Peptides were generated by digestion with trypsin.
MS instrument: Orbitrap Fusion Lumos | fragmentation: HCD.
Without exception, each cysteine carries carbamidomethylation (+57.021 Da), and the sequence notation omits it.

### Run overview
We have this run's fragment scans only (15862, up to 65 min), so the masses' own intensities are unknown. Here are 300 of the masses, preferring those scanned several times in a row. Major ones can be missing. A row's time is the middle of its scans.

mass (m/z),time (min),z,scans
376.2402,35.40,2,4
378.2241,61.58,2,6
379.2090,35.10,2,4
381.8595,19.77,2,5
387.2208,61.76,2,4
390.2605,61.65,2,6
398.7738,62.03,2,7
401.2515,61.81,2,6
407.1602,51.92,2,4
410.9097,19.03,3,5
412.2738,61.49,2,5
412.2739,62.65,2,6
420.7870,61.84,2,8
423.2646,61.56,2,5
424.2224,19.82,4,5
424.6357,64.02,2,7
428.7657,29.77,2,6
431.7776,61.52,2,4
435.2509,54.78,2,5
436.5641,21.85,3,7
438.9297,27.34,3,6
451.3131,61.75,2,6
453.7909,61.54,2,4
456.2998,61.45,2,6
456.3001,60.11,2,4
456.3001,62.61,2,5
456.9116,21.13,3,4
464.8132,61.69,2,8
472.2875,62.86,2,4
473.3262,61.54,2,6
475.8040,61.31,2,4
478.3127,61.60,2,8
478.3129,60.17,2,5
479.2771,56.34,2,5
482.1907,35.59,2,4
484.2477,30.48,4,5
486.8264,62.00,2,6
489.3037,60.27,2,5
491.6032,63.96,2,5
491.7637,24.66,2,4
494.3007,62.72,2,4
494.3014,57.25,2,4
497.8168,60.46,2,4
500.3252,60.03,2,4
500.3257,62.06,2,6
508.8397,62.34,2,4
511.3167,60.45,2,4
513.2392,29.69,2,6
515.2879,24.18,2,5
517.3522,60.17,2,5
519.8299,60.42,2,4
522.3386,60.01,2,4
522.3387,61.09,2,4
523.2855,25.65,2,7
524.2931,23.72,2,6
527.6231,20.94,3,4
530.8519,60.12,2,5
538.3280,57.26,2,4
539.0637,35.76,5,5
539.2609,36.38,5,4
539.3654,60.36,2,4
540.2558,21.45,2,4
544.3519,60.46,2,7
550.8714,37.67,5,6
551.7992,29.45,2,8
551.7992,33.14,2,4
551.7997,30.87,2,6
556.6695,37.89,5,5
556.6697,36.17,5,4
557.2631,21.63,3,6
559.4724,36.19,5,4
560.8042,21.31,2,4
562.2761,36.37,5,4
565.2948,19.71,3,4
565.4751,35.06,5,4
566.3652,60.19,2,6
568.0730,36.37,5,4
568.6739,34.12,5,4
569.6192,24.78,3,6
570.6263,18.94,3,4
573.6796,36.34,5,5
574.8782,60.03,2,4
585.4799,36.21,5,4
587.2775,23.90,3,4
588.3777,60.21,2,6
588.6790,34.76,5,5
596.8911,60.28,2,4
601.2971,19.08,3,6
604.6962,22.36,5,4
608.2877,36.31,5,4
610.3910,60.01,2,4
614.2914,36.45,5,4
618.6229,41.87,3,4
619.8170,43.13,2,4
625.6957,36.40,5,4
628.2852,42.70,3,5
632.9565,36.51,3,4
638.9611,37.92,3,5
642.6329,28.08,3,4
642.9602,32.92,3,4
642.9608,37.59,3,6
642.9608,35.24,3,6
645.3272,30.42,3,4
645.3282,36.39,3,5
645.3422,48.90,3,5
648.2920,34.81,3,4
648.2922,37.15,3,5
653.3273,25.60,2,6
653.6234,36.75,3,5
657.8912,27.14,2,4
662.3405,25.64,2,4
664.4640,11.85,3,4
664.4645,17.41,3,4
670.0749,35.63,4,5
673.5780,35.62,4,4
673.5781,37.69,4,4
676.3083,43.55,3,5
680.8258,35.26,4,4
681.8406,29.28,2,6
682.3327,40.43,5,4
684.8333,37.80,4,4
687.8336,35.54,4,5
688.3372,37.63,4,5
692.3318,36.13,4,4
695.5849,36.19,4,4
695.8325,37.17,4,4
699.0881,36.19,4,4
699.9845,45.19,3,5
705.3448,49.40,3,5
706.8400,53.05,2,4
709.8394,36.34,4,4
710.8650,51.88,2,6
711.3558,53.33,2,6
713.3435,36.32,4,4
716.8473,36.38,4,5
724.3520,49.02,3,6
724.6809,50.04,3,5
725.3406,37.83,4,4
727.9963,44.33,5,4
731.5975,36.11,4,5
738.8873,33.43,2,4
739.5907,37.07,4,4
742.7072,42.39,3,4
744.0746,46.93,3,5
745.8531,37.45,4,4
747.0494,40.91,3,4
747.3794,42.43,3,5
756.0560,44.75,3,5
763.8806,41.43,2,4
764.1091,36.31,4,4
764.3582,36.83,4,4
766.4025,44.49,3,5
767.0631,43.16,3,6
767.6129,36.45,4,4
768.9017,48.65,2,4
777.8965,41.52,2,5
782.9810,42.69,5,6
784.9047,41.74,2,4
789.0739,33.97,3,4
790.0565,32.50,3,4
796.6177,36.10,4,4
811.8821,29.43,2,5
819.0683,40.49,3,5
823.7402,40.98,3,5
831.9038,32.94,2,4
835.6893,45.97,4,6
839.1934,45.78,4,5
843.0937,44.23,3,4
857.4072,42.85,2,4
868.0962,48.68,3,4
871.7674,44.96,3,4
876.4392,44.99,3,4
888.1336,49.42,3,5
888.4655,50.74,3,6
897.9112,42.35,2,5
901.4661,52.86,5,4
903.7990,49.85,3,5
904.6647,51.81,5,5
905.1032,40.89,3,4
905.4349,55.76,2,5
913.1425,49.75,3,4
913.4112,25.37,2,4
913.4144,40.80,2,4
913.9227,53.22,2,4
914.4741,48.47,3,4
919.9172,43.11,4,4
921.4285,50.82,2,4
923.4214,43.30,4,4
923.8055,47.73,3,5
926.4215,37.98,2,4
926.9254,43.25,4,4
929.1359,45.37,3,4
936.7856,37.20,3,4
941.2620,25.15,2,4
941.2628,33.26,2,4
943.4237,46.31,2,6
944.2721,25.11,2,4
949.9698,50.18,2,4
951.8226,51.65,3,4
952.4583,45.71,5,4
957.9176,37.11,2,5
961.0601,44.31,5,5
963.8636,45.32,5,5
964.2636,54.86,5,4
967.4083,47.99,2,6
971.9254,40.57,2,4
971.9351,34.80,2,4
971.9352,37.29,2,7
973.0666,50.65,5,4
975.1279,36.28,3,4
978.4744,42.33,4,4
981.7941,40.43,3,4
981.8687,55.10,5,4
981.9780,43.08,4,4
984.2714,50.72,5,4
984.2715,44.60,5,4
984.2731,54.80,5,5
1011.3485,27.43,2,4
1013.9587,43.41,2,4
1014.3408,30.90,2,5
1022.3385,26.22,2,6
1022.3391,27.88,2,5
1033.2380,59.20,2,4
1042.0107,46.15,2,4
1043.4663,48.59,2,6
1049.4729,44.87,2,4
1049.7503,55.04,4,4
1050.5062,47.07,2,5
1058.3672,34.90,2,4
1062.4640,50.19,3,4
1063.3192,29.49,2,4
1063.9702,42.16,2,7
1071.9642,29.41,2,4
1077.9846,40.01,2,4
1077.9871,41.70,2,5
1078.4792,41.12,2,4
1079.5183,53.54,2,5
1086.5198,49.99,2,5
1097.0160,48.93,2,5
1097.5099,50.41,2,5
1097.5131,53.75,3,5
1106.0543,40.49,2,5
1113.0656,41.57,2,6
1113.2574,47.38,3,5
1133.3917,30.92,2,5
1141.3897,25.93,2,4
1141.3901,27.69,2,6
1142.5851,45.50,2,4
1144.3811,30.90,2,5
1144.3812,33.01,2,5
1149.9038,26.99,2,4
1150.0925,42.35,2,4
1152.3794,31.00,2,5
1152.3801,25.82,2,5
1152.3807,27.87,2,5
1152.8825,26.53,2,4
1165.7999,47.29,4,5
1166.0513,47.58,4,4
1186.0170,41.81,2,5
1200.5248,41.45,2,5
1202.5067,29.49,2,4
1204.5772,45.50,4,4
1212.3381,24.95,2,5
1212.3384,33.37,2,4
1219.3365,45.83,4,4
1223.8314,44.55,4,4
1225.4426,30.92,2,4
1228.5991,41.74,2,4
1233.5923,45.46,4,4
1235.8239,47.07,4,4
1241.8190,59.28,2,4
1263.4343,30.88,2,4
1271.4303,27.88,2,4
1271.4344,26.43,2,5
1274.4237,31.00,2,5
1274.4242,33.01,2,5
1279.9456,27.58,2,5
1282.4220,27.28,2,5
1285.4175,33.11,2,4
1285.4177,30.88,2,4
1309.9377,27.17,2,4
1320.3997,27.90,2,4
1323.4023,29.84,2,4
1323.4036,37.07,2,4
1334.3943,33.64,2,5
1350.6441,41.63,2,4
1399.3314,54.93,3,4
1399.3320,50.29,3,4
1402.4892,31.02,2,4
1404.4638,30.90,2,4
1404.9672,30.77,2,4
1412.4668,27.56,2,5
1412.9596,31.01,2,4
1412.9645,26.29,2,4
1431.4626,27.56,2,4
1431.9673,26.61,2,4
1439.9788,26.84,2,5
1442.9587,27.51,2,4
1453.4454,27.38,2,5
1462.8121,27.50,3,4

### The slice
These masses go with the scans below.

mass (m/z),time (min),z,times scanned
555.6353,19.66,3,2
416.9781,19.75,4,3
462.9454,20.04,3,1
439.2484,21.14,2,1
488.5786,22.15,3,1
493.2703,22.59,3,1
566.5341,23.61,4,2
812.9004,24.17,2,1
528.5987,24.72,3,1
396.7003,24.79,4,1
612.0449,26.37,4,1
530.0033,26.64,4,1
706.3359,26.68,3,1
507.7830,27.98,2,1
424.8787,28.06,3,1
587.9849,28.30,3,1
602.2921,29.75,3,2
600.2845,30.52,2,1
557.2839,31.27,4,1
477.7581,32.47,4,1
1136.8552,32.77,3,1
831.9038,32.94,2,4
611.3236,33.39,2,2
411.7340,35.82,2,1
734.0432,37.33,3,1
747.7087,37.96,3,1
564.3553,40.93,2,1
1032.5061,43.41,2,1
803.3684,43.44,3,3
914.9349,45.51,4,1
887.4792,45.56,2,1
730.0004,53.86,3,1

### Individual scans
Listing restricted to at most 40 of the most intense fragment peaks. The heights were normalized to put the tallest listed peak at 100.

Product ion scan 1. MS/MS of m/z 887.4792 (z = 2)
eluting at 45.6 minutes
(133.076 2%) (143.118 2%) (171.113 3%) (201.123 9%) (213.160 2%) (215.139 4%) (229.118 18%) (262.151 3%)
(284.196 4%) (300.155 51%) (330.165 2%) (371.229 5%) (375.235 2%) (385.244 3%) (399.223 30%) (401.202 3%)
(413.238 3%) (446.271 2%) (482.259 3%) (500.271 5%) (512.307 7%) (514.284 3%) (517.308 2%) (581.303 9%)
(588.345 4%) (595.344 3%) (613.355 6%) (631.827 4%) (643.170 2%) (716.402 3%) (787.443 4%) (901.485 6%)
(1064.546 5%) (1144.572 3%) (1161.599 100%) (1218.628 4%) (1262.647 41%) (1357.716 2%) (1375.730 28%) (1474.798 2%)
Peak assignments: 143.118 is int. AV-CO | 171.113 is int. AV | 201.123 is a2 | 213.160 is int. VL | 215.139 is int. LT | 229.118 is b2 | 262.151 is y2 | 284.196 is int. IAV | 300.155 is b3 | 371.229 is a4 | 375.235 is y3 | 385.244 is int. AVLT | 399.223 is b4 | 446.271 is y4 | 512.307 is b5 | 517.308 is y5 | 581.303 is y11++ | 588.345 is y6 | 595.344 is b6-H2O | 613.355 is b6 | 631.827 is y12++ | 716.402 is y7 | 787.443 is y8 | 901.485 is y9 | 1064.546 is y10 | 1144.572 is y11-NH3 | 1161.599 is y11 | 1262.647 is y12 | 1357.716 is y13-H2O | 1375.730 is y13 | 1474.798 is y14
Likeliest peptide: DIAVLTPYNAQAAAISR (prob. 0.99)

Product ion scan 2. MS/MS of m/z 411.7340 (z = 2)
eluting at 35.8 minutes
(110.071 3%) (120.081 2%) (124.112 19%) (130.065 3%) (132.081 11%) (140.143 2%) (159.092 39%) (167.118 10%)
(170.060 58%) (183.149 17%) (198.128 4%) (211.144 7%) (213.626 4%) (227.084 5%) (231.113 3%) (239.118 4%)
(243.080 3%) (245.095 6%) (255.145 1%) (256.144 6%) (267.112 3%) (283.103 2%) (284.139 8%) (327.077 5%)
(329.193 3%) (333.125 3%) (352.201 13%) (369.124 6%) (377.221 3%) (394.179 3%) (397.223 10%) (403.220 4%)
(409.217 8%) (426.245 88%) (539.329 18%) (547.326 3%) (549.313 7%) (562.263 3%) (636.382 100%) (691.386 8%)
Peak assignments: 159.092 is immonium W | 183.149 is int. PI-CO | 211.144 is int. PI | 213.626 is y4++ | 255.145 is y2-NH3 | 256.144 is a2 | 284.139 is b2 | 329.193 is y3 | 397.223 is b3 | 403.220 is precursor-NH3++ | 409.217 is y4-NH3 | 426.245 is y4 | 539.329 is y5 | 636.382 is y6
Likeliest peptide: WPIPGPR (prob. 0.95)

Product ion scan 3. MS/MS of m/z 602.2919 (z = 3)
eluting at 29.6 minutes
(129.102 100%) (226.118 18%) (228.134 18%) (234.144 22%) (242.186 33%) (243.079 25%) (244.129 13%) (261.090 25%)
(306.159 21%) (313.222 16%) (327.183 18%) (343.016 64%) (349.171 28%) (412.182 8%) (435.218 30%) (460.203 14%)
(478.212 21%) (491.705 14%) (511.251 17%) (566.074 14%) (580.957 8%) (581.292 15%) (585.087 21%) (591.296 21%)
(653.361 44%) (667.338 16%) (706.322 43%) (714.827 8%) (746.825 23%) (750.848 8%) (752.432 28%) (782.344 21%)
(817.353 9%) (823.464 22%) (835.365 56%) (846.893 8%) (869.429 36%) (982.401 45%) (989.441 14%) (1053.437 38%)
Peak assignments: 226.118 is int. PQ | 234.144 is y2 | 242.186 is b2 | 244.129 is int. DK | 313.222 is b3 | 327.183 is b6++ | 349.171 is y3 | 412.182 is int. APQD | 460.203 is y4-H2O | 478.212 is y4 | 491.705 is y8++ | 511.251 is int. PQDVA | 580.957 is precursor-CH4SO+++ | 581.292 is precursor-CH4SO+++ isotope | 591.296 is y5 | 653.361 is b6 | 706.322 is y6 | 714.827 is y13-CH4SO++ | 746.825 is y13++ | 752.432 is b7 | 782.344 is y14++ | 817.353 is y7-H2O | 823.464 is b8 | 835.365 is y7 | 982.401 is y8 | 989.441 is y9-CH4SO | 1053.437 is y9
Likeliest peptide: IKAPQDVAM(+15.99)EDLEDKS (prob. 0.99)

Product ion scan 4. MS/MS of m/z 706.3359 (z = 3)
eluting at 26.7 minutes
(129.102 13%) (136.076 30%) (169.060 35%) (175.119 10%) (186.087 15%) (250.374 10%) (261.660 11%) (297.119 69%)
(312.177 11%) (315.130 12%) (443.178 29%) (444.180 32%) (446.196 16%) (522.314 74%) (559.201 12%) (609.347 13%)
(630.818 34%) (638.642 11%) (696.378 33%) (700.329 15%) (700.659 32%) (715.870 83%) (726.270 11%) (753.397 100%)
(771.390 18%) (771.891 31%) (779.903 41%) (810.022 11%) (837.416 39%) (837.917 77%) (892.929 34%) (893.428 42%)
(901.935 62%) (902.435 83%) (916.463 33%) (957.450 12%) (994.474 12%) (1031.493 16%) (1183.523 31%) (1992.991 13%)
Peak assignments: 136.076 is immonium Y | 169.060 is b2-H2O | 175.119 is y1 | 186.087 is int. GQ | 261.660 is y4++ | 297.119 is b3-H2O | 312.177 is y2 | 315.130 is b3 | 522.314 is y4 | 559.201 is b5 | 609.347 is y5 | 630.818 is y11++ | 696.378 is y6 | 700.329 is precursor-H2O+++ | 700.659 is precursor-NH3+++ | 715.870 is y13++ | 726.270 is b7-H2O | 753.397 is y7 | 771.390 is y14-NH3++ | 771.891 is y14-NH3++ isotope | 779.903 is y14++ | 837.416 is y15++ | 837.917 is y15++ isotope | 892.929 is y16-H2O++ | 893.428 is y16-NH3++ | 901.935 is y16++ | 902.435 is y16++ isotope | 916.463 is y8 | 957.450 is y17-NH3++ | 994.474 is y18++ | 1031.493 is y9 | 1183.523 is b11-H2O
Likeliest peptide: EGQEDQGLTKDYGSSPLHR (prob. 0.99)

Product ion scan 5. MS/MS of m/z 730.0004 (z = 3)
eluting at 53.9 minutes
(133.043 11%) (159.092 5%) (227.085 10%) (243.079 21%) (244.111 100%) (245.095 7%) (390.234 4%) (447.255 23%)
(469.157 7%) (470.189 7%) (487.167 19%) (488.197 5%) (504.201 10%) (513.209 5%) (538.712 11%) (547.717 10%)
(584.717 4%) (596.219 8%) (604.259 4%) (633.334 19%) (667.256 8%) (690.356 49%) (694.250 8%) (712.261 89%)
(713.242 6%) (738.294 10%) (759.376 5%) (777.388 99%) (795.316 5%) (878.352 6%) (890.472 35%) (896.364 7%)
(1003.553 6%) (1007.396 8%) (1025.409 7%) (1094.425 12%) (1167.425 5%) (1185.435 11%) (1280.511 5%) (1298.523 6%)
Peak assignments: -
Likeliest peptide: none found

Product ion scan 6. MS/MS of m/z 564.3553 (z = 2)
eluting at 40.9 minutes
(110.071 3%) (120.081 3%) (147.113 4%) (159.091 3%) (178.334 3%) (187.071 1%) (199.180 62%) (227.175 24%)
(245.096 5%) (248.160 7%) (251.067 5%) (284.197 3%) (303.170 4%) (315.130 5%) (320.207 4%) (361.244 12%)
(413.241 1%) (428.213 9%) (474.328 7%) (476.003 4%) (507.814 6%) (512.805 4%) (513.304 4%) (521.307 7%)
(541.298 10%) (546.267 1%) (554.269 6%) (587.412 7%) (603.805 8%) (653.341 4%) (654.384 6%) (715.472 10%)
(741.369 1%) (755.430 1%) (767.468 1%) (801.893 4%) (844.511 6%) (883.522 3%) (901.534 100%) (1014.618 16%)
Peak assignments: 147.113 is y1 | 187.071 is int. GE | 199.180 is a2 | 227.175 is b2 | 248.160 is y2 | 284.197 is b3 | 315.130 is int. GEQ | 361.244 is y3 | 413.241 is b4 | 428.213 is int. LGEQ | 474.328 is y4 | 507.814 is y9++ | 513.304 is a5 | 541.298 is b5 | 587.412 is y5 | 654.384 is b6 | 715.472 is y6 | 767.468 is b7 | 844.511 is y7 | 883.522 is y8-H2O | 901.534 is y8 | 1014.618 is y9
Likeliest peptide: LLGEQIILTK (prob. 0.99)

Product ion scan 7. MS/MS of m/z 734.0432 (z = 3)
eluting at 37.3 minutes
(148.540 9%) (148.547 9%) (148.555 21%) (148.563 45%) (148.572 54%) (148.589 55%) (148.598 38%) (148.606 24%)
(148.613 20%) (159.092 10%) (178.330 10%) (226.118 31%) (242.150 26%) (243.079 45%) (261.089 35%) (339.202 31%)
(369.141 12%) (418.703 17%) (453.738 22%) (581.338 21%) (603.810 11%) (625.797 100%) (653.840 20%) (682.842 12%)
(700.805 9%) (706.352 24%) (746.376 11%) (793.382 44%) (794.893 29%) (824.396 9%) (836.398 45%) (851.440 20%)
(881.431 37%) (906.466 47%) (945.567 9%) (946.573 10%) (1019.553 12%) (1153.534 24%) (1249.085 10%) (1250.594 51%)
Peak assignments: 242.150 is b2 | 339.202 is int. LPQ | 418.703 is y8++ | 625.797 is y12++ | 746.376 is y14++ | 794.893 is y15++ | 836.398 is y8 | 851.440 is y16++ | 906.466 is y18-H2O++ | 1153.534 is y11 | 1250.594 is y12
Likeliest peptide: LQEGALPQLPPGYPPHSGAN(+0.98)R (prob. 0.75)

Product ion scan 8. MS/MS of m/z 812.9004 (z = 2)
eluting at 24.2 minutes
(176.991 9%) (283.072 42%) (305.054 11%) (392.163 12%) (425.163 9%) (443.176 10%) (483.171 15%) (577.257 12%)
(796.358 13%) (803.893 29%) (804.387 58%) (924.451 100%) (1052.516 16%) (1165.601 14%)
Peak assignments: 443.176 is b4-NH3 | 577.257 is y5 | 803.893 is precursor-H2O++ | 804.387 is precursor-NH3++ | 924.451 is y8 | 1052.516 is y9 | 1165.601 is y10
Likeliest peptide: QTTELQPLHGEESR (prob. 0.90)

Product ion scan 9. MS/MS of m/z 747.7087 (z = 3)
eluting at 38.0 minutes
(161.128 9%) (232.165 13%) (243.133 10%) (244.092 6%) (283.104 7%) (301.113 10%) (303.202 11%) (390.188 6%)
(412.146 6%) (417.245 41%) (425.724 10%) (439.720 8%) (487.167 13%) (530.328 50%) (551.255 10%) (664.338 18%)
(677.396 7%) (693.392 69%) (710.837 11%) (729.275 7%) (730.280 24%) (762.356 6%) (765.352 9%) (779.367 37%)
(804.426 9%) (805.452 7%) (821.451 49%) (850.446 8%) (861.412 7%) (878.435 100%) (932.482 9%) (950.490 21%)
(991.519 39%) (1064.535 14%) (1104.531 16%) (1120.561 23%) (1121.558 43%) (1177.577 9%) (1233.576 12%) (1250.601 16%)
Peak assignments: -
Likeliest peptide: unknown

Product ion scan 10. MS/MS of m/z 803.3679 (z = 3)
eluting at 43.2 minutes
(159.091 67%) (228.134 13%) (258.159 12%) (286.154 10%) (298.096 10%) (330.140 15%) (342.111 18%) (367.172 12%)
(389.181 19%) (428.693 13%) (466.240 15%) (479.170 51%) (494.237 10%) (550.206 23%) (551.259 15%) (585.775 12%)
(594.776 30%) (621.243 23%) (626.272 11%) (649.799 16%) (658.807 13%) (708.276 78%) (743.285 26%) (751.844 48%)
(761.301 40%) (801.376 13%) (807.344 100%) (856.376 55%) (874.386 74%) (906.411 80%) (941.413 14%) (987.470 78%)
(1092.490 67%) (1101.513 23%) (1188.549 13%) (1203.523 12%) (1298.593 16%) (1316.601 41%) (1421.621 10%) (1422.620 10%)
Peak assignments: -
Likeliest peptide: not identified

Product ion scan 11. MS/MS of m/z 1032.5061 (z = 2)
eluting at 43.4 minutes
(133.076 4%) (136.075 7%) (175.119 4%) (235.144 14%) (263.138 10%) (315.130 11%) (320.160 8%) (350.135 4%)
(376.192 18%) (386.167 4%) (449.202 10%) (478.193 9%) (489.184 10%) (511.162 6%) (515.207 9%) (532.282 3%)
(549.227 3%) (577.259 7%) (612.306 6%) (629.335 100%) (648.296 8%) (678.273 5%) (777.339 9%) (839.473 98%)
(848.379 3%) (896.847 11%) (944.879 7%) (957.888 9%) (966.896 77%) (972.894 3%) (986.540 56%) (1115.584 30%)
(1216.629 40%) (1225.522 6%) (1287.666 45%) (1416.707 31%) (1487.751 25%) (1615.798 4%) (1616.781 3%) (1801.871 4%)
Peak assignments: 136.075 is immonium Y | 175.119 is y1 | 235.144 is a2 | 263.138 is b2 | 315.130 is int. GEQ | 320.160 is b3 | 350.135 is int. YGE | 376.192 is y3 | 386.167 is int. GEQA | 449.202 is b4 | 478.193 is int. YGEQ | 532.282 is y5 | 577.259 is b5 | 612.306 is y6-NH3 | 629.335 is y6 | 648.296 is b6 | 777.339 is b7 | 839.473 is y8 | 848.379 is b8 | 986.540 is y9 | 1115.584 is y10 | 1216.629 is y11 | 1287.666 is y12 | 1416.707 is y13 | 1487.751 is y14 | 1615.798 is y15 | 1801.871 is y17
Likeliest peptide: VYGEQAEATEFPLPGVSNR (prob. 0.99)

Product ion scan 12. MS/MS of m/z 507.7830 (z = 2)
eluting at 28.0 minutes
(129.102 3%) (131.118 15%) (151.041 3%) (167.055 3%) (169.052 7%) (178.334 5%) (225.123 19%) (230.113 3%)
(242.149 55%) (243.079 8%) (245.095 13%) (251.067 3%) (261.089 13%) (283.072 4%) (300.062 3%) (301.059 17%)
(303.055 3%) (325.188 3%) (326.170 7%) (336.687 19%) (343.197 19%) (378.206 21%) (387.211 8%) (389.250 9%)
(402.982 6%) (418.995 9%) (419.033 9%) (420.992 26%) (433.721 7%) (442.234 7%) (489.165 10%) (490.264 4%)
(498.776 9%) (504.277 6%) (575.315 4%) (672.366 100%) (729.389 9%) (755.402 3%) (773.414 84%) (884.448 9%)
Peak assignments: 225.123 is b2-NH3 | 230.113 is int. QT | 242.149 is b2 | 325.188 is b3-H2O | 326.170 is b3-NH3 | 336.687 is y6++ | 343.197 is b3 | 378.206 is y7-H2O++ | 387.211 is y7++ | 389.250 is y3 | 442.234 is y8-H2O++ | 498.776 is precursor-H2O++ | 504.277 is y4 | 575.315 is y5 | 672.366 is y6 | 755.402 is y7-H2O | 773.414 is y7 | 884.448 is y8-NH3
Likeliest peptide: LQTPADTIR (prob. 0.99)

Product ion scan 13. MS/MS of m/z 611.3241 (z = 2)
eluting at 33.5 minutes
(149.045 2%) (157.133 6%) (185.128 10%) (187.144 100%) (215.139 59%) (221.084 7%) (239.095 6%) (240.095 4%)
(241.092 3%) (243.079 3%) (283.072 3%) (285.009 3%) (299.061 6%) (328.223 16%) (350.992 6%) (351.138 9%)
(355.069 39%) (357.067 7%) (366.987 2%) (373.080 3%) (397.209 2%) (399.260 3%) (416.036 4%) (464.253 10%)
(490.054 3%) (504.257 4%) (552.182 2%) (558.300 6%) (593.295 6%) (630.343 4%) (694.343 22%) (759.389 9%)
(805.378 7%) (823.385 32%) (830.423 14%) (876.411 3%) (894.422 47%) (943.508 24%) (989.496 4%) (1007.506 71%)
Peak assignments: 157.133 is int. LA-CO | 185.128 is int. LA | 187.144 is a2 | 215.139 is b2 | 328.223 is b3 | 399.260 is b4 | 464.253 is y4 | 504.257 is y9++ | 593.295 is y5 | 630.343 is y6-CH4SO | 694.343 is y6 | 759.389 is y7-CH4SO | 805.378 is y7-H2O | 823.385 is y7 | 830.423 is y8-CH4SO | 876.411 is y8-H2O | 894.422 is y8 | 943.508 is y9-CH4SO | 989.496 is y9-H2O | 1007.506 is y9
Likeliest peptide: TILAETEGM(+15.99)LK (prob. 0.99)

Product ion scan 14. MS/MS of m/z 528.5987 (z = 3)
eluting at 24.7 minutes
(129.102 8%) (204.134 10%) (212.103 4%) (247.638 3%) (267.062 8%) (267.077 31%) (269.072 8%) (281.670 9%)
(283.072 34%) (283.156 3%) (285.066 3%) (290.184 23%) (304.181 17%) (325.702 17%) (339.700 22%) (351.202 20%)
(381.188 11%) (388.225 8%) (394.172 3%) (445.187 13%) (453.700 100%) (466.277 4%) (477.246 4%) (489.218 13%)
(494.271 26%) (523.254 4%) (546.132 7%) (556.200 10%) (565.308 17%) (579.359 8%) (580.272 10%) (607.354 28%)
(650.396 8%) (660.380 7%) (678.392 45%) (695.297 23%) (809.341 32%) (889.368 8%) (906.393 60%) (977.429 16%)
Peak assignments: 129.102 is y1-H2O | 204.134 is y2 | 212.103 is int. PN | 247.638 is b4++ | 304.181 is b5++ | 339.700 is b6++ | 351.202 is y3 | 381.188 is b3 | 388.225 is b7++ | 445.187 is y8-NH3++ | 453.700 is y8++ | 466.277 is a4 | 477.246 is b4-NH3 | 489.218 is y9++ | 494.271 is b4 | 556.200 is int. PNDND | 579.359 is a5 | 580.272 is y5 | 607.354 is b5 | 650.396 is a6 | 660.380 is b6-H2O | 678.392 is b6 | 695.297 is y6 | 809.341 is y7 | 889.368 is y8-NH3 | 906.393 is y8 | 977.429 is y9
Likeliest peptide: KDHLIAPNDNDFGK (prob. 0.99)

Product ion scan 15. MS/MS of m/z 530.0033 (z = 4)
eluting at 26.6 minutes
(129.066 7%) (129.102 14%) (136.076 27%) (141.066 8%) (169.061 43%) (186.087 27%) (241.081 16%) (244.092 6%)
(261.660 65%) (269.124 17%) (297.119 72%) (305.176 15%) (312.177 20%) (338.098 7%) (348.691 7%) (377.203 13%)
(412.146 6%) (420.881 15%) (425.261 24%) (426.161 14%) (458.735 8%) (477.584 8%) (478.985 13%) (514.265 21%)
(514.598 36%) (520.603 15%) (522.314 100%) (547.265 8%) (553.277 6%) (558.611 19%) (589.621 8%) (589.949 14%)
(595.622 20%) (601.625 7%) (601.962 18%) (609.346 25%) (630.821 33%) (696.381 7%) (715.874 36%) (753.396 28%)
Same neutral mass as scan 4, in a different charge state and at about the same time. The peaks in common include that scan's y2, y4, y4++, y5, y6, y7, y11++ and y13++.
Peak assignments: 136.076 is immonium Y | 169.061 is b2-H2O | 186.087 is int. GQ | 244.092 is int. DQ | 261.660 is y4++ | 297.119 is b3-H2O | 305.176 is y5++ | 312.177 is y2 | 348.691 is y6++ | 377.203 is y7++ | 420.881 is y11+++ | 425.261 is y3 | 426.161 is b4-H2O | 458.735 is y8++ | 477.584 is y13+++ | 522.314 is y4 | 558.611 is y15+++ | 601.625 is y16+++ | 609.346 is y5 | 630.821 is y11++ | 696.381 is y6 | 715.874 is y13++ | 753.396 is y7
Likeliest peptide: EGQEDQGLTKDYGSSPLHR (prob. 0.99)

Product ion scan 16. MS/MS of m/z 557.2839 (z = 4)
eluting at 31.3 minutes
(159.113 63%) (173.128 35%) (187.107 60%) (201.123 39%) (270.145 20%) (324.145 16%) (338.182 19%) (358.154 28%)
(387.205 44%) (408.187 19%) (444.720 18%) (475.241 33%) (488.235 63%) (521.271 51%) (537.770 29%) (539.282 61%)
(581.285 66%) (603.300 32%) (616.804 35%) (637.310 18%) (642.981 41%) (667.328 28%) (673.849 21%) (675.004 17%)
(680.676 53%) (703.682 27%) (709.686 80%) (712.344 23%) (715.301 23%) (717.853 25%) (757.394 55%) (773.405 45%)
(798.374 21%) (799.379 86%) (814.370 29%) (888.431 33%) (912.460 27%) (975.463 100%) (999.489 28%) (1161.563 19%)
Peak assignments: 159.113 is a2 | 173.128 is int. SL-CO | 187.107 is b2 | 201.123 is int. SL | 338.182 is y2 | 387.205 is y6++ | 444.720 is y7++ | 475.241 is y3 | 488.235 is y8++ | 537.770 is y9++ | 581.285 is y10++ | 603.300 is y4 | 616.804 is y11++ | 642.981 is y17+++ | 667.328 is y12++ | 680.676 is y18+++ | 709.686 is y19+++ | 717.853 is y13++ | 773.405 is y6 | 799.379 is y14++ | 888.431 is y7 | 975.463 is y8 | 1161.563 is y10
Likeliest peptide: VSLSNKYTTASVSDGLQHYR (prob. 0.99)

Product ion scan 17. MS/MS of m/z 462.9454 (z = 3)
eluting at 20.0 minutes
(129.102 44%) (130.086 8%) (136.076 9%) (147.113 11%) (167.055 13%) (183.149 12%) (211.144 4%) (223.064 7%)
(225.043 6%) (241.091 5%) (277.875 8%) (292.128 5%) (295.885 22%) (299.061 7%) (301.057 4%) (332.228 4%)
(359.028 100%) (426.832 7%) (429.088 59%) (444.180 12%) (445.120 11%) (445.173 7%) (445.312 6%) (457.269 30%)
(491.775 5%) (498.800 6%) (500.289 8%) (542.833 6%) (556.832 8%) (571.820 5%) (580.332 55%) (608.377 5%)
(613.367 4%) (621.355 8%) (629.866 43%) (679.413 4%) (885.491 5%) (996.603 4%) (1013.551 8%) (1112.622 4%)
Peak assignments: 129.102 is y1-H2O | 130.086 is y1-NH3 | 136.076 is immonium Y | 147.113 is y1 | 211.144 is b2-NH3 | 457.269 is precursor-NH3+++ | 491.775 is b8-NH3++ | 498.800 is y8++ | 500.289 is b8++ | 556.832 is b9++ | 571.820 is y9-NH3++ | 580.332 is y9++ | 613.367 is y5 | 621.355 is y10-NH3++ | 629.866 is y10++
Likeliest peptide: KVYQVRPQLQK (prob. 0.99)

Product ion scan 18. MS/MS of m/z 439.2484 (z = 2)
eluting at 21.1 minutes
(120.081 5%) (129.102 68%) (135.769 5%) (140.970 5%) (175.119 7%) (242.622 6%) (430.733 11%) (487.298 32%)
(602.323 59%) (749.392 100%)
Peak assignments: 120.081 is immonium F | 175.119 is y1 | 430.733 is precursor-NH3++ | 487.298 is y4 | 602.323 is y5 | 749.392 is y6
Likeliest peptide: KFDAQLR (prob. 0.99)

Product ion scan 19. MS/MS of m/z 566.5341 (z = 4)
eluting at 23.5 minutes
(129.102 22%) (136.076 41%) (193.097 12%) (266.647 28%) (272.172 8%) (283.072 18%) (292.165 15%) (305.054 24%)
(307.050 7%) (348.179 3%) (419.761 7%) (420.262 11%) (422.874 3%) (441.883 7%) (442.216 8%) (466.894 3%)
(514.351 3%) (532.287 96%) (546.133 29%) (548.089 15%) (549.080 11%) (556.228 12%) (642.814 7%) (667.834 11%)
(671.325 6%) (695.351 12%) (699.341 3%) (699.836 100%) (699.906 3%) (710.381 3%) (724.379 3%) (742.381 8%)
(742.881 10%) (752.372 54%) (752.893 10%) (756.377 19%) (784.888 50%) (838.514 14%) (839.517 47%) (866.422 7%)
Peak assignments: 136.076 is immonium Y | 266.647 is y4++ | 272.172 is y2 | 348.179 is y5++ | 466.894 is b15+++ | 532.287 is y4 | 642.814 is b13++ | 671.325 is b14++ | 695.351 is y5 | 699.836 is b15++ | 752.372 is y6 | 756.377 is b16++ | 784.888 is b17++ | 866.422 is b18++
Likeliest peptide: R(+28.03)GNM(+15.99)PQR(+28.03)GGGGGSGGIGYPYPR (prob. 0.35)

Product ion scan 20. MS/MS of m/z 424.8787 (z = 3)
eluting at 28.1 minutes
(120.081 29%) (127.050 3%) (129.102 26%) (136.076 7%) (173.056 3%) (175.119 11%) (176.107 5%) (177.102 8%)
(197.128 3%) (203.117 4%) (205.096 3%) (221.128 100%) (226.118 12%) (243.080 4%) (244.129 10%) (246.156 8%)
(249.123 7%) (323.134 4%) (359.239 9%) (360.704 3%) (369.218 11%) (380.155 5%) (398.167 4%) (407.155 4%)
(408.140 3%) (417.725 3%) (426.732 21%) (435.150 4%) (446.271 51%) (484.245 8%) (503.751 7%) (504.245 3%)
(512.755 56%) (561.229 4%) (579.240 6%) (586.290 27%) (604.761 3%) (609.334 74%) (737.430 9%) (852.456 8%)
Peak assignments: 120.081 is immonium F | 136.076 is immonium Y | 173.056 is int. GD | 175.119 is y1 | 177.102 is int. FG-CO | 205.096 is int. FG | 221.128 is a2 | 244.129 is int. DK | 246.156 is y2 | 249.123 is b2 | 359.239 is y3 | 360.704 is y6-NH3++ | 369.218 is y6++ | 417.725 is y7-H2O++ | 426.732 is y7++ | 435.150 is int. FGDD | 446.271 is y4 | 484.245 is y8++ | 503.751 is y9-H2O++ | 504.245 is y9-NH3++ | 512.755 is y9++ | 586.290 is y10++ | 609.334 is y5 | 737.430 is y6 | 852.456 is y7
Likeliest peptide: TFGDDKYSLAR (prob. 0.99)

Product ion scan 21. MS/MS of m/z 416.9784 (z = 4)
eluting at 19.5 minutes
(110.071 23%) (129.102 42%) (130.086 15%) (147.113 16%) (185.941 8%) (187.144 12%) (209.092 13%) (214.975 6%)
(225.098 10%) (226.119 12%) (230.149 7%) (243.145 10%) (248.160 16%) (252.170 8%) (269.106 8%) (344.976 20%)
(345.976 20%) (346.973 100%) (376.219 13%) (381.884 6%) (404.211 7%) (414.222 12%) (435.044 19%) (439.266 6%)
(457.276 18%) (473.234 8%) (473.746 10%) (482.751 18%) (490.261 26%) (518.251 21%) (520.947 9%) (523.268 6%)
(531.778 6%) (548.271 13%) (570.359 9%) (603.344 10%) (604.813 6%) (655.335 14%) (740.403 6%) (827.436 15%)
Peak assignments: 110.071 is immonium H | 129.102 is y1-H2O | 130.086 is y1-NH3 | 147.113 is y1 | 225.098 is int. HS | 226.119 is b2-NH3 | 230.149 is y2-H2O | 243.145 is b2 | 248.160 is y2 | 269.106 is int. MH | 376.219 is y4 | 414.222 is y8++ | 439.266 is b4-H2O | 457.276 is b4 | 473.234 is y5-NH3 | 473.746 is y9-H2O++ | 482.751 is y9++ | 490.261 is y5 | 523.268 is b9-NH3++ | 531.778 is b9++ | 548.271 is y10++ | 570.359 is b5 | 603.344 is y6 | 604.813 is y11++ | 655.335 is y12++ | 740.403 is y7 | 827.436 is y8
Likeliest peptide: NKLTIMHSHINGATK (prob. 0.99)

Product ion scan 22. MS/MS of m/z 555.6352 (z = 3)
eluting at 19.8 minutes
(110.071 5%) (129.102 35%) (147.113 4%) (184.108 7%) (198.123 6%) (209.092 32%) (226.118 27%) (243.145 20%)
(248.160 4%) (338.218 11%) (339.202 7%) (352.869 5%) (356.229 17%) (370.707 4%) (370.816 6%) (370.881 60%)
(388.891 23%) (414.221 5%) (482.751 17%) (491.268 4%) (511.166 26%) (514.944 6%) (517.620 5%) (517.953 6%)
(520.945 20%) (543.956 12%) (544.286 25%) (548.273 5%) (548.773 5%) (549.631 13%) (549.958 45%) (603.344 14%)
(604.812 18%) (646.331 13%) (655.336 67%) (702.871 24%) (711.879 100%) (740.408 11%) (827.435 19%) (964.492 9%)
Same neutral mass as scan 21, in a different charge state and at about the same time. Recurring here: scan 21's y6, y7, y8, y8++, y9++, y10++, y11++ and y12++.
Peak assignments: 110.071 is immonium H | 129.102 is y1-H2O | 147.113 is y1 | 226.118 is b2-NH3 | 243.145 is b2 | 248.160 is y2 | 338.218 is b3-H2O | 339.202 is b3-NH3 | 356.229 is b3 | 370.707 is y7++ | 414.221 is y8++ | 482.751 is y9++ | 517.620 is y14+++ | 517.953 is y14+++ isotope | 548.273 is y10++ | 548.773 is y10++ isotope | 549.631 is precursor-H2O+++ | 549.958 is precursor-NH3+++ | 603.344 is y6 | 604.812 is y11++ | 646.331 is y12-H2O++ | 655.336 is y12++ | 702.871 is y13-H2O++ | 711.879 is y13++ | 740.408 is y7 | 827.435 is y8 | 964.492 is y9
Likeliest peptide: NKLTIMHSHINGATK (prob. 0.99)

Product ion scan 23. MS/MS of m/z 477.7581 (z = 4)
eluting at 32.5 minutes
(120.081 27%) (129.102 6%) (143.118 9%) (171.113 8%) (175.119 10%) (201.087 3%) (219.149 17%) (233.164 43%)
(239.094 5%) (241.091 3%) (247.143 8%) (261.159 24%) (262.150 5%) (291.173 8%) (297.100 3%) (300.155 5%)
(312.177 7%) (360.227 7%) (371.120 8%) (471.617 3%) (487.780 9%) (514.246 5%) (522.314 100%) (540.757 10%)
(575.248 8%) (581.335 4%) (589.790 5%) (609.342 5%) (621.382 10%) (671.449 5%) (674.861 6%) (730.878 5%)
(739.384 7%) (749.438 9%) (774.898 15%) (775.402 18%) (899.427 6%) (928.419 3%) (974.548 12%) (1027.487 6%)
Peak assignments: 120.081 is immonium F | 143.118 is int. VA-CO | 171.113 is int. VA | 175.119 is y1 | 201.087 is int. AE | 219.149 is int. FV-CO | 233.164 is a2 | 247.143 is int. FV | 261.159 is b2 | 300.155 is int. VAE | 312.177 is y2 | 360.227 is b3 | 487.780 is y8++ | 522.314 is y4 | 609.342 is y10++ | 621.382 is y5 | 674.861 is y11++ | 730.878 is y12-NH3++ | 739.384 is y12++ | 749.438 is y6 | 774.898 is y13++ | 775.402 is y13++ isotope | 974.548 is y8
Likeliest peptide: IFVAEMKDPQQVPIHR (prob. 0.99)

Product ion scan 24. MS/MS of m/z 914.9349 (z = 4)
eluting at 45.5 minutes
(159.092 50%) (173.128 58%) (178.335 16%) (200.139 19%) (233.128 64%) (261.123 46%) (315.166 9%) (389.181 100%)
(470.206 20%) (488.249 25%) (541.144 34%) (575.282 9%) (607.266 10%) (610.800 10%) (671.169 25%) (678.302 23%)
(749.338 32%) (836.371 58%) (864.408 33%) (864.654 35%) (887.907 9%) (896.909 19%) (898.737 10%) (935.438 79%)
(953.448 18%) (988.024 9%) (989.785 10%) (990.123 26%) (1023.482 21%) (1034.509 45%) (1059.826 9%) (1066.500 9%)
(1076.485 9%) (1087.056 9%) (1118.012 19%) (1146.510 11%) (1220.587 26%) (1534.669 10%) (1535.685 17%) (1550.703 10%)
Peak assignments: 159.092 is immonium W | 315.166 is int. QVS | 389.181 is int. PYQ | 470.206 is y3 | 488.249 is b4 | 575.282 is int. PYQVS | 607.266 is y4 | 610.800 is y10++ | 678.302 is y5 | 749.338 is y6 | 836.371 is y7 | 935.438 is y8 | 1034.509 is y9 | 1220.587 is y10 | 1535.685 is y27++
Likeliest peptide: VPYQVSLNSGYHFCGGSLINDQWVVSAAHCYK (prob. 0.90)

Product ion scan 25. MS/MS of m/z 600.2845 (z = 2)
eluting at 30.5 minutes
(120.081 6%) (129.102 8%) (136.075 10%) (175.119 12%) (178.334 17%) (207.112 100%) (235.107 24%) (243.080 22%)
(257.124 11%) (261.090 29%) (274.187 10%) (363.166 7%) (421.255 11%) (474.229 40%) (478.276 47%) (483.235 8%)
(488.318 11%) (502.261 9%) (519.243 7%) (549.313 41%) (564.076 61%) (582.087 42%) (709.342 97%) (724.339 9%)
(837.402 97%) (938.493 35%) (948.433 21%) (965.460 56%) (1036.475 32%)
Peak assignments: 120.081 is immonium F | 175.119 is y1 | 207.112 is a2 | 235.107 is b2 | 257.124 is int. QQ | 274.187 is y2 | 363.166 is b3 | 421.255 is y3 | 478.276 is y4 | 483.235 is y8++ | 549.313 is y5 | 709.342 is y6 | 837.402 is y7 | 948.433 is y8-NH3 | 965.460 is y8
Likeliest peptide: SFQQCAGFVR (prob. 0.99)

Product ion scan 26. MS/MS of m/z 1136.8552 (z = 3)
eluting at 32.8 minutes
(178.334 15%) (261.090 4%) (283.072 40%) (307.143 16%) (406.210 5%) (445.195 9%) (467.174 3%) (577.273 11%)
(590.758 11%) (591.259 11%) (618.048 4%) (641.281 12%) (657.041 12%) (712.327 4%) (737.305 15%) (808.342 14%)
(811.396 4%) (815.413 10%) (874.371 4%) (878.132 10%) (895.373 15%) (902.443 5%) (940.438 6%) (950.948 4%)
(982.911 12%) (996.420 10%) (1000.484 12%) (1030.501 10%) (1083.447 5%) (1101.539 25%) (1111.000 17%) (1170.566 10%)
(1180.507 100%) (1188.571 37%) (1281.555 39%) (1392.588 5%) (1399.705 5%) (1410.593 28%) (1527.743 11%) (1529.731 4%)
Peak assignments: 307.143 is y2 | 406.210 is y3 | 577.273 is y5 | 590.758 is y11++ | 591.259 is y11++ isotope | 641.281 is y12++ | 737.305 is y6 | 808.342 is y7 | 815.413 is b7 | 895.373 is y8 | 902.443 is b8 | 996.420 is y9 | 1030.501 is b9 | 1083.447 is y10 | 1101.539 is b10 | 1111.000 is y22++ | 1170.566 is b11-H2O | 1180.507 is y11 | 1188.571 is b11 | 1281.555 is y12 | 1392.588 is y13-H2O | 1410.593 is y13 | 1527.743 is b14
Likeliest peptide: LKVDEETSQASPLEGGGSNVETPSTSACGNVCK (prob. 0.99)

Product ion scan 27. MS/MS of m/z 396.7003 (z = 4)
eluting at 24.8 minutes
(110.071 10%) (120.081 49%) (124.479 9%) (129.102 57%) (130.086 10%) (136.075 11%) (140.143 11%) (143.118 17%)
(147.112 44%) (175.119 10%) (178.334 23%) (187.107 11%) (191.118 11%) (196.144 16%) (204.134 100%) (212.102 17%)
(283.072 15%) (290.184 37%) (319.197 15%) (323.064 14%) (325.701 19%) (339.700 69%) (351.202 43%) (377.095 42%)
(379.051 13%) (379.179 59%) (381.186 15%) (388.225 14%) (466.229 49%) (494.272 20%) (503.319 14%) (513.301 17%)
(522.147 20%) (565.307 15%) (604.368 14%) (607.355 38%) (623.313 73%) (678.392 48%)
The same neutral mass as scan 14, at another charge and at about the same time. Recurring here: scan 14's b3, b4, b5, b6, b6++, b7++, y2 and y3.
Peak assignments: 110.071 is immonium H | 120.081 is immonium F | 129.102 is y1-H2O | 130.086 is y1-NH3 | 147.112 is y1 | 187.107 is y2-NH3 | 204.134 is y2 | 212.102 is int. PN | 339.700 is b6++ | 351.202 is y3 | 381.186 is b3 | 388.225 is b7++ | 466.229 is y4 | 494.272 is b4 | 607.355 is b5 | 678.392 is b6
Likeliest peptide: KDHLIAPNDNDFGK (prob. 0.99)

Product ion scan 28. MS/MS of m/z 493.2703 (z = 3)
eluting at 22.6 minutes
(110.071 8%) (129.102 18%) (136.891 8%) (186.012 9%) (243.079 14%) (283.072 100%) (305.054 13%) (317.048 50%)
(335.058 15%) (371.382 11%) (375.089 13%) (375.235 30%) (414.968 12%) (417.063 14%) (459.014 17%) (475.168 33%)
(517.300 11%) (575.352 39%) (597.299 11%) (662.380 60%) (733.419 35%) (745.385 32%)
Peak assignments: 375.235 is y3 | 575.352 is y5 | 662.380 is y6 | 733.419 is y7 | 745.385 is b8
Likeliest peptide: KLGGSSSQASSLVTR (prob. 0.90)

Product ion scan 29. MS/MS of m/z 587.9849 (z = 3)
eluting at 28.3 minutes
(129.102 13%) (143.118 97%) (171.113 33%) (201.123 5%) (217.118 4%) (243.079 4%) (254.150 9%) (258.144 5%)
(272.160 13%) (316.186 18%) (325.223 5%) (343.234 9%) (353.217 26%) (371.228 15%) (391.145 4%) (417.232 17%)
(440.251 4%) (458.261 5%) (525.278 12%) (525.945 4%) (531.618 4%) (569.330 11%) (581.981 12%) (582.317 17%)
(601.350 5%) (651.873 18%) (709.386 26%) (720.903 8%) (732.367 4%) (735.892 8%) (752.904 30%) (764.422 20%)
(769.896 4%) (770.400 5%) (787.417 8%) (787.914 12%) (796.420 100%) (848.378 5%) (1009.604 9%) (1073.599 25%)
Peak assignments: 129.102 is y1-H2O | 143.118 is a2 | 171.113 is b2 | 201.123 is int. LS | 258.144 is b3 | 391.145 is int. SSDT | 581.981 is precursor-H2O+++ | 582.317 is precursor-H2O+++ isotope | 601.350 is y10++ | 651.873 is y11++ | 709.386 is y12++ | 720.903 is y13-CH4SO++ | 752.904 is y13++ | 764.422 is y14-CH4SO++ | 787.417 is y14-H2O++ | 787.914 is y14-H2O++ isotope | 796.420 is y14++ | 1009.604 is y9-CH4SO | 1073.599 is y9
Likeliest peptide: GLSSDTKPM(+15.99)VNLDKLK (prob. 0.90)

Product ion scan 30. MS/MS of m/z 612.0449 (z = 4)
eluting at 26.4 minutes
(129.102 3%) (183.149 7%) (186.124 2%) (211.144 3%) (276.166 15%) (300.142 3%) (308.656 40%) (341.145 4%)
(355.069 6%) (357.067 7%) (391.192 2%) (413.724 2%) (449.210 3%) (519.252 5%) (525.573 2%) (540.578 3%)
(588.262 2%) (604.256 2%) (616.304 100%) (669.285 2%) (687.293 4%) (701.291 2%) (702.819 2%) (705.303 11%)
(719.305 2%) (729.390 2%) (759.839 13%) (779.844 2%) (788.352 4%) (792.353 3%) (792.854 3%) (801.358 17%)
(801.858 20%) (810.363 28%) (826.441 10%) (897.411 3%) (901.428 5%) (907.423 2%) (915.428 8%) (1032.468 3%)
Peak assignments: 183.149 is int. PI-CO | 186.124 is b2 | 211.144 is int. PI | 276.166 is y2 | 300.142 is y5-NH3++ | 308.656 is y5++ | 341.145 is int. PQD | 391.192 is y3 | 413.724 is y7++ | 519.252 is y4 | 540.578 is b15+++ | 604.256 is b6 | 616.304 is y5 | 687.293 is b7-H2O | 702.819 is b13++ | 705.303 is b7 | 729.390 is y6 | 759.839 is b14++ | 801.358 is b15-H2O++ | 801.858 is b15-H2O++ isotope | 810.363 is b15++ | 826.441 is y7 | 901.428 is b9 | 915.428 is b17++ | 1032.468 is b10
Likeliest peptide: GKEDSSTPVMKDENTPIPQDTR (prob. 0.99)

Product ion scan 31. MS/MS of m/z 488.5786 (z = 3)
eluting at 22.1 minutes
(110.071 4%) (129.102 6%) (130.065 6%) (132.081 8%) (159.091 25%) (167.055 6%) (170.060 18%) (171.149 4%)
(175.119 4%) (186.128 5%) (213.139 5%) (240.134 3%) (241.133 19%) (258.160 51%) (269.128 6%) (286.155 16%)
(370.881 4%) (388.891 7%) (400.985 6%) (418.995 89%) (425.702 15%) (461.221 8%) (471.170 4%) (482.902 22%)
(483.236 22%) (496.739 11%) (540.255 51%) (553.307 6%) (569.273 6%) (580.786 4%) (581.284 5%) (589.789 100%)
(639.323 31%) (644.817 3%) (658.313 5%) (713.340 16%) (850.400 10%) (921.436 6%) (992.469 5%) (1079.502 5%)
Peak assignments: 110.071 is immonium H | 159.091 is immonium W | 175.119 is y1 | 258.160 is a2 | 286.155 is b2 | 425.702 is y6++ | 461.221 is y7++ | 482.902 is precursor-NH3+++ | 483.236 is precursor-NH3+++ isotope | 496.739 is y8++ | 540.255 is y9++ | 553.307 is y4 | 580.786 is y10-H2O++ | 581.284 is y10-H2O++ isotope | 589.789 is y10++ | 639.323 is y11++ | 713.340 is y5 | 850.400 is y6 | 921.436 is y7 | 992.469 is y8 | 1079.502 is y9
Likeliest peptide: WVVSAAHCYKSR (prob. 0.99)

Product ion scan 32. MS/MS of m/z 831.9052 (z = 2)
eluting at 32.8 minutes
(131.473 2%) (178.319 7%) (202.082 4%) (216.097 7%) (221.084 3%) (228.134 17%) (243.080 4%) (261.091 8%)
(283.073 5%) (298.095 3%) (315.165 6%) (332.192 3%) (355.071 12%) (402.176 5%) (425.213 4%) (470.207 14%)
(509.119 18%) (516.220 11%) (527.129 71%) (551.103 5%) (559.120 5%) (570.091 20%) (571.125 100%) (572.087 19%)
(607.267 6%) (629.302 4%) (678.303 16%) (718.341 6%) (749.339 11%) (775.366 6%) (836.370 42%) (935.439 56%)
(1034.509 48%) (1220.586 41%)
Peak assignments: 202.082 is int. NS | 216.097 is int. SQ | 228.134 is b2 | 298.095 is int. HC | 315.165 is b3 | 402.176 is int. SQW | 425.213 is b4-H2O | 470.207 is y3 | 516.220 is int. NSQW | 607.267 is y4 | 629.302 is b5 | 678.303 is y5 | 718.341 is y12++ | 749.339 is y6 | 775.366 is y13++ | 836.370 is y7 | 935.439 is y8 | 1034.509 is y9 | 1220.586 is y10
Likeliest peptide: INSQWVVSAAHCYK (prob. 0.99)

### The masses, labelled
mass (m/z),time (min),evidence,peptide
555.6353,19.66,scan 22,NKLTIMHSHINGATK
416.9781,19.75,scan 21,NKLTIMHSHINGATK
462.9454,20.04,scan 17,KVYQVRPQLQK
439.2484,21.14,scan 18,KFDAQLR
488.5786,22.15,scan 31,WVVSAAHCYKSR
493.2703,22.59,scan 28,KLGGSSSQASSLVTR
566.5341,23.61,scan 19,R(+28.03)GNM(+15.99)PQR(+28.03)GGGGGSGGIGYPYPR (only a guess)
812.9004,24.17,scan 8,QTTELQPLHGEESR
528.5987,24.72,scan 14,KDHLIAPNDNDFGK
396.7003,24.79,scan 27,KDHLIAPNDNDFGK
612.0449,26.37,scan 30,GKEDSSTPVMKDENTPIPQDTR
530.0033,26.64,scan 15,EGQEDQGLTKDYGSSPLHR
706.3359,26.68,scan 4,EGQEDQGLTKDYGSSPLHR
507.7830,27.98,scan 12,LQTPADTIR
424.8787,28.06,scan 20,TFGDDKYSLAR
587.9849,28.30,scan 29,GLSSDTKPM(+15.99)VNLDKLK
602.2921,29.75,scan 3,IKAPQDVAM(+15.99)EDLEDKS
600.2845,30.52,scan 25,SFQQCAGFVR
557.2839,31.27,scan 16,VSLSNKYTTASVSDGLQHYR
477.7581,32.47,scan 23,IFVAEMKDPQQVPIHR
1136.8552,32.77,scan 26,LKVDEETSQASPLEGGGSNVETPSTSACGNVCK
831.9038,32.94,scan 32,INSQWVVSAAHCYK
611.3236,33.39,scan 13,TILAETEGM(+15.99)LK
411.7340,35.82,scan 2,WPIPGPR
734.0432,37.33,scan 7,LQEGALPQLPPGYPPHSGAN(+0.98)R (uncertain)
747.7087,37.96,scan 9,unlabelled
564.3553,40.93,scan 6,LLGEQIILTK
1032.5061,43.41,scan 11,VYGEQAEATEFPLPGVSNR
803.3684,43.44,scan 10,unlabelled
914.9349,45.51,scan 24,VPYQVSLNSGYHFCGGSLINDQWVVSAAHCYK
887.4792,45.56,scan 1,DIAVLTPYNAQAAAISR
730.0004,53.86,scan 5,unlabelled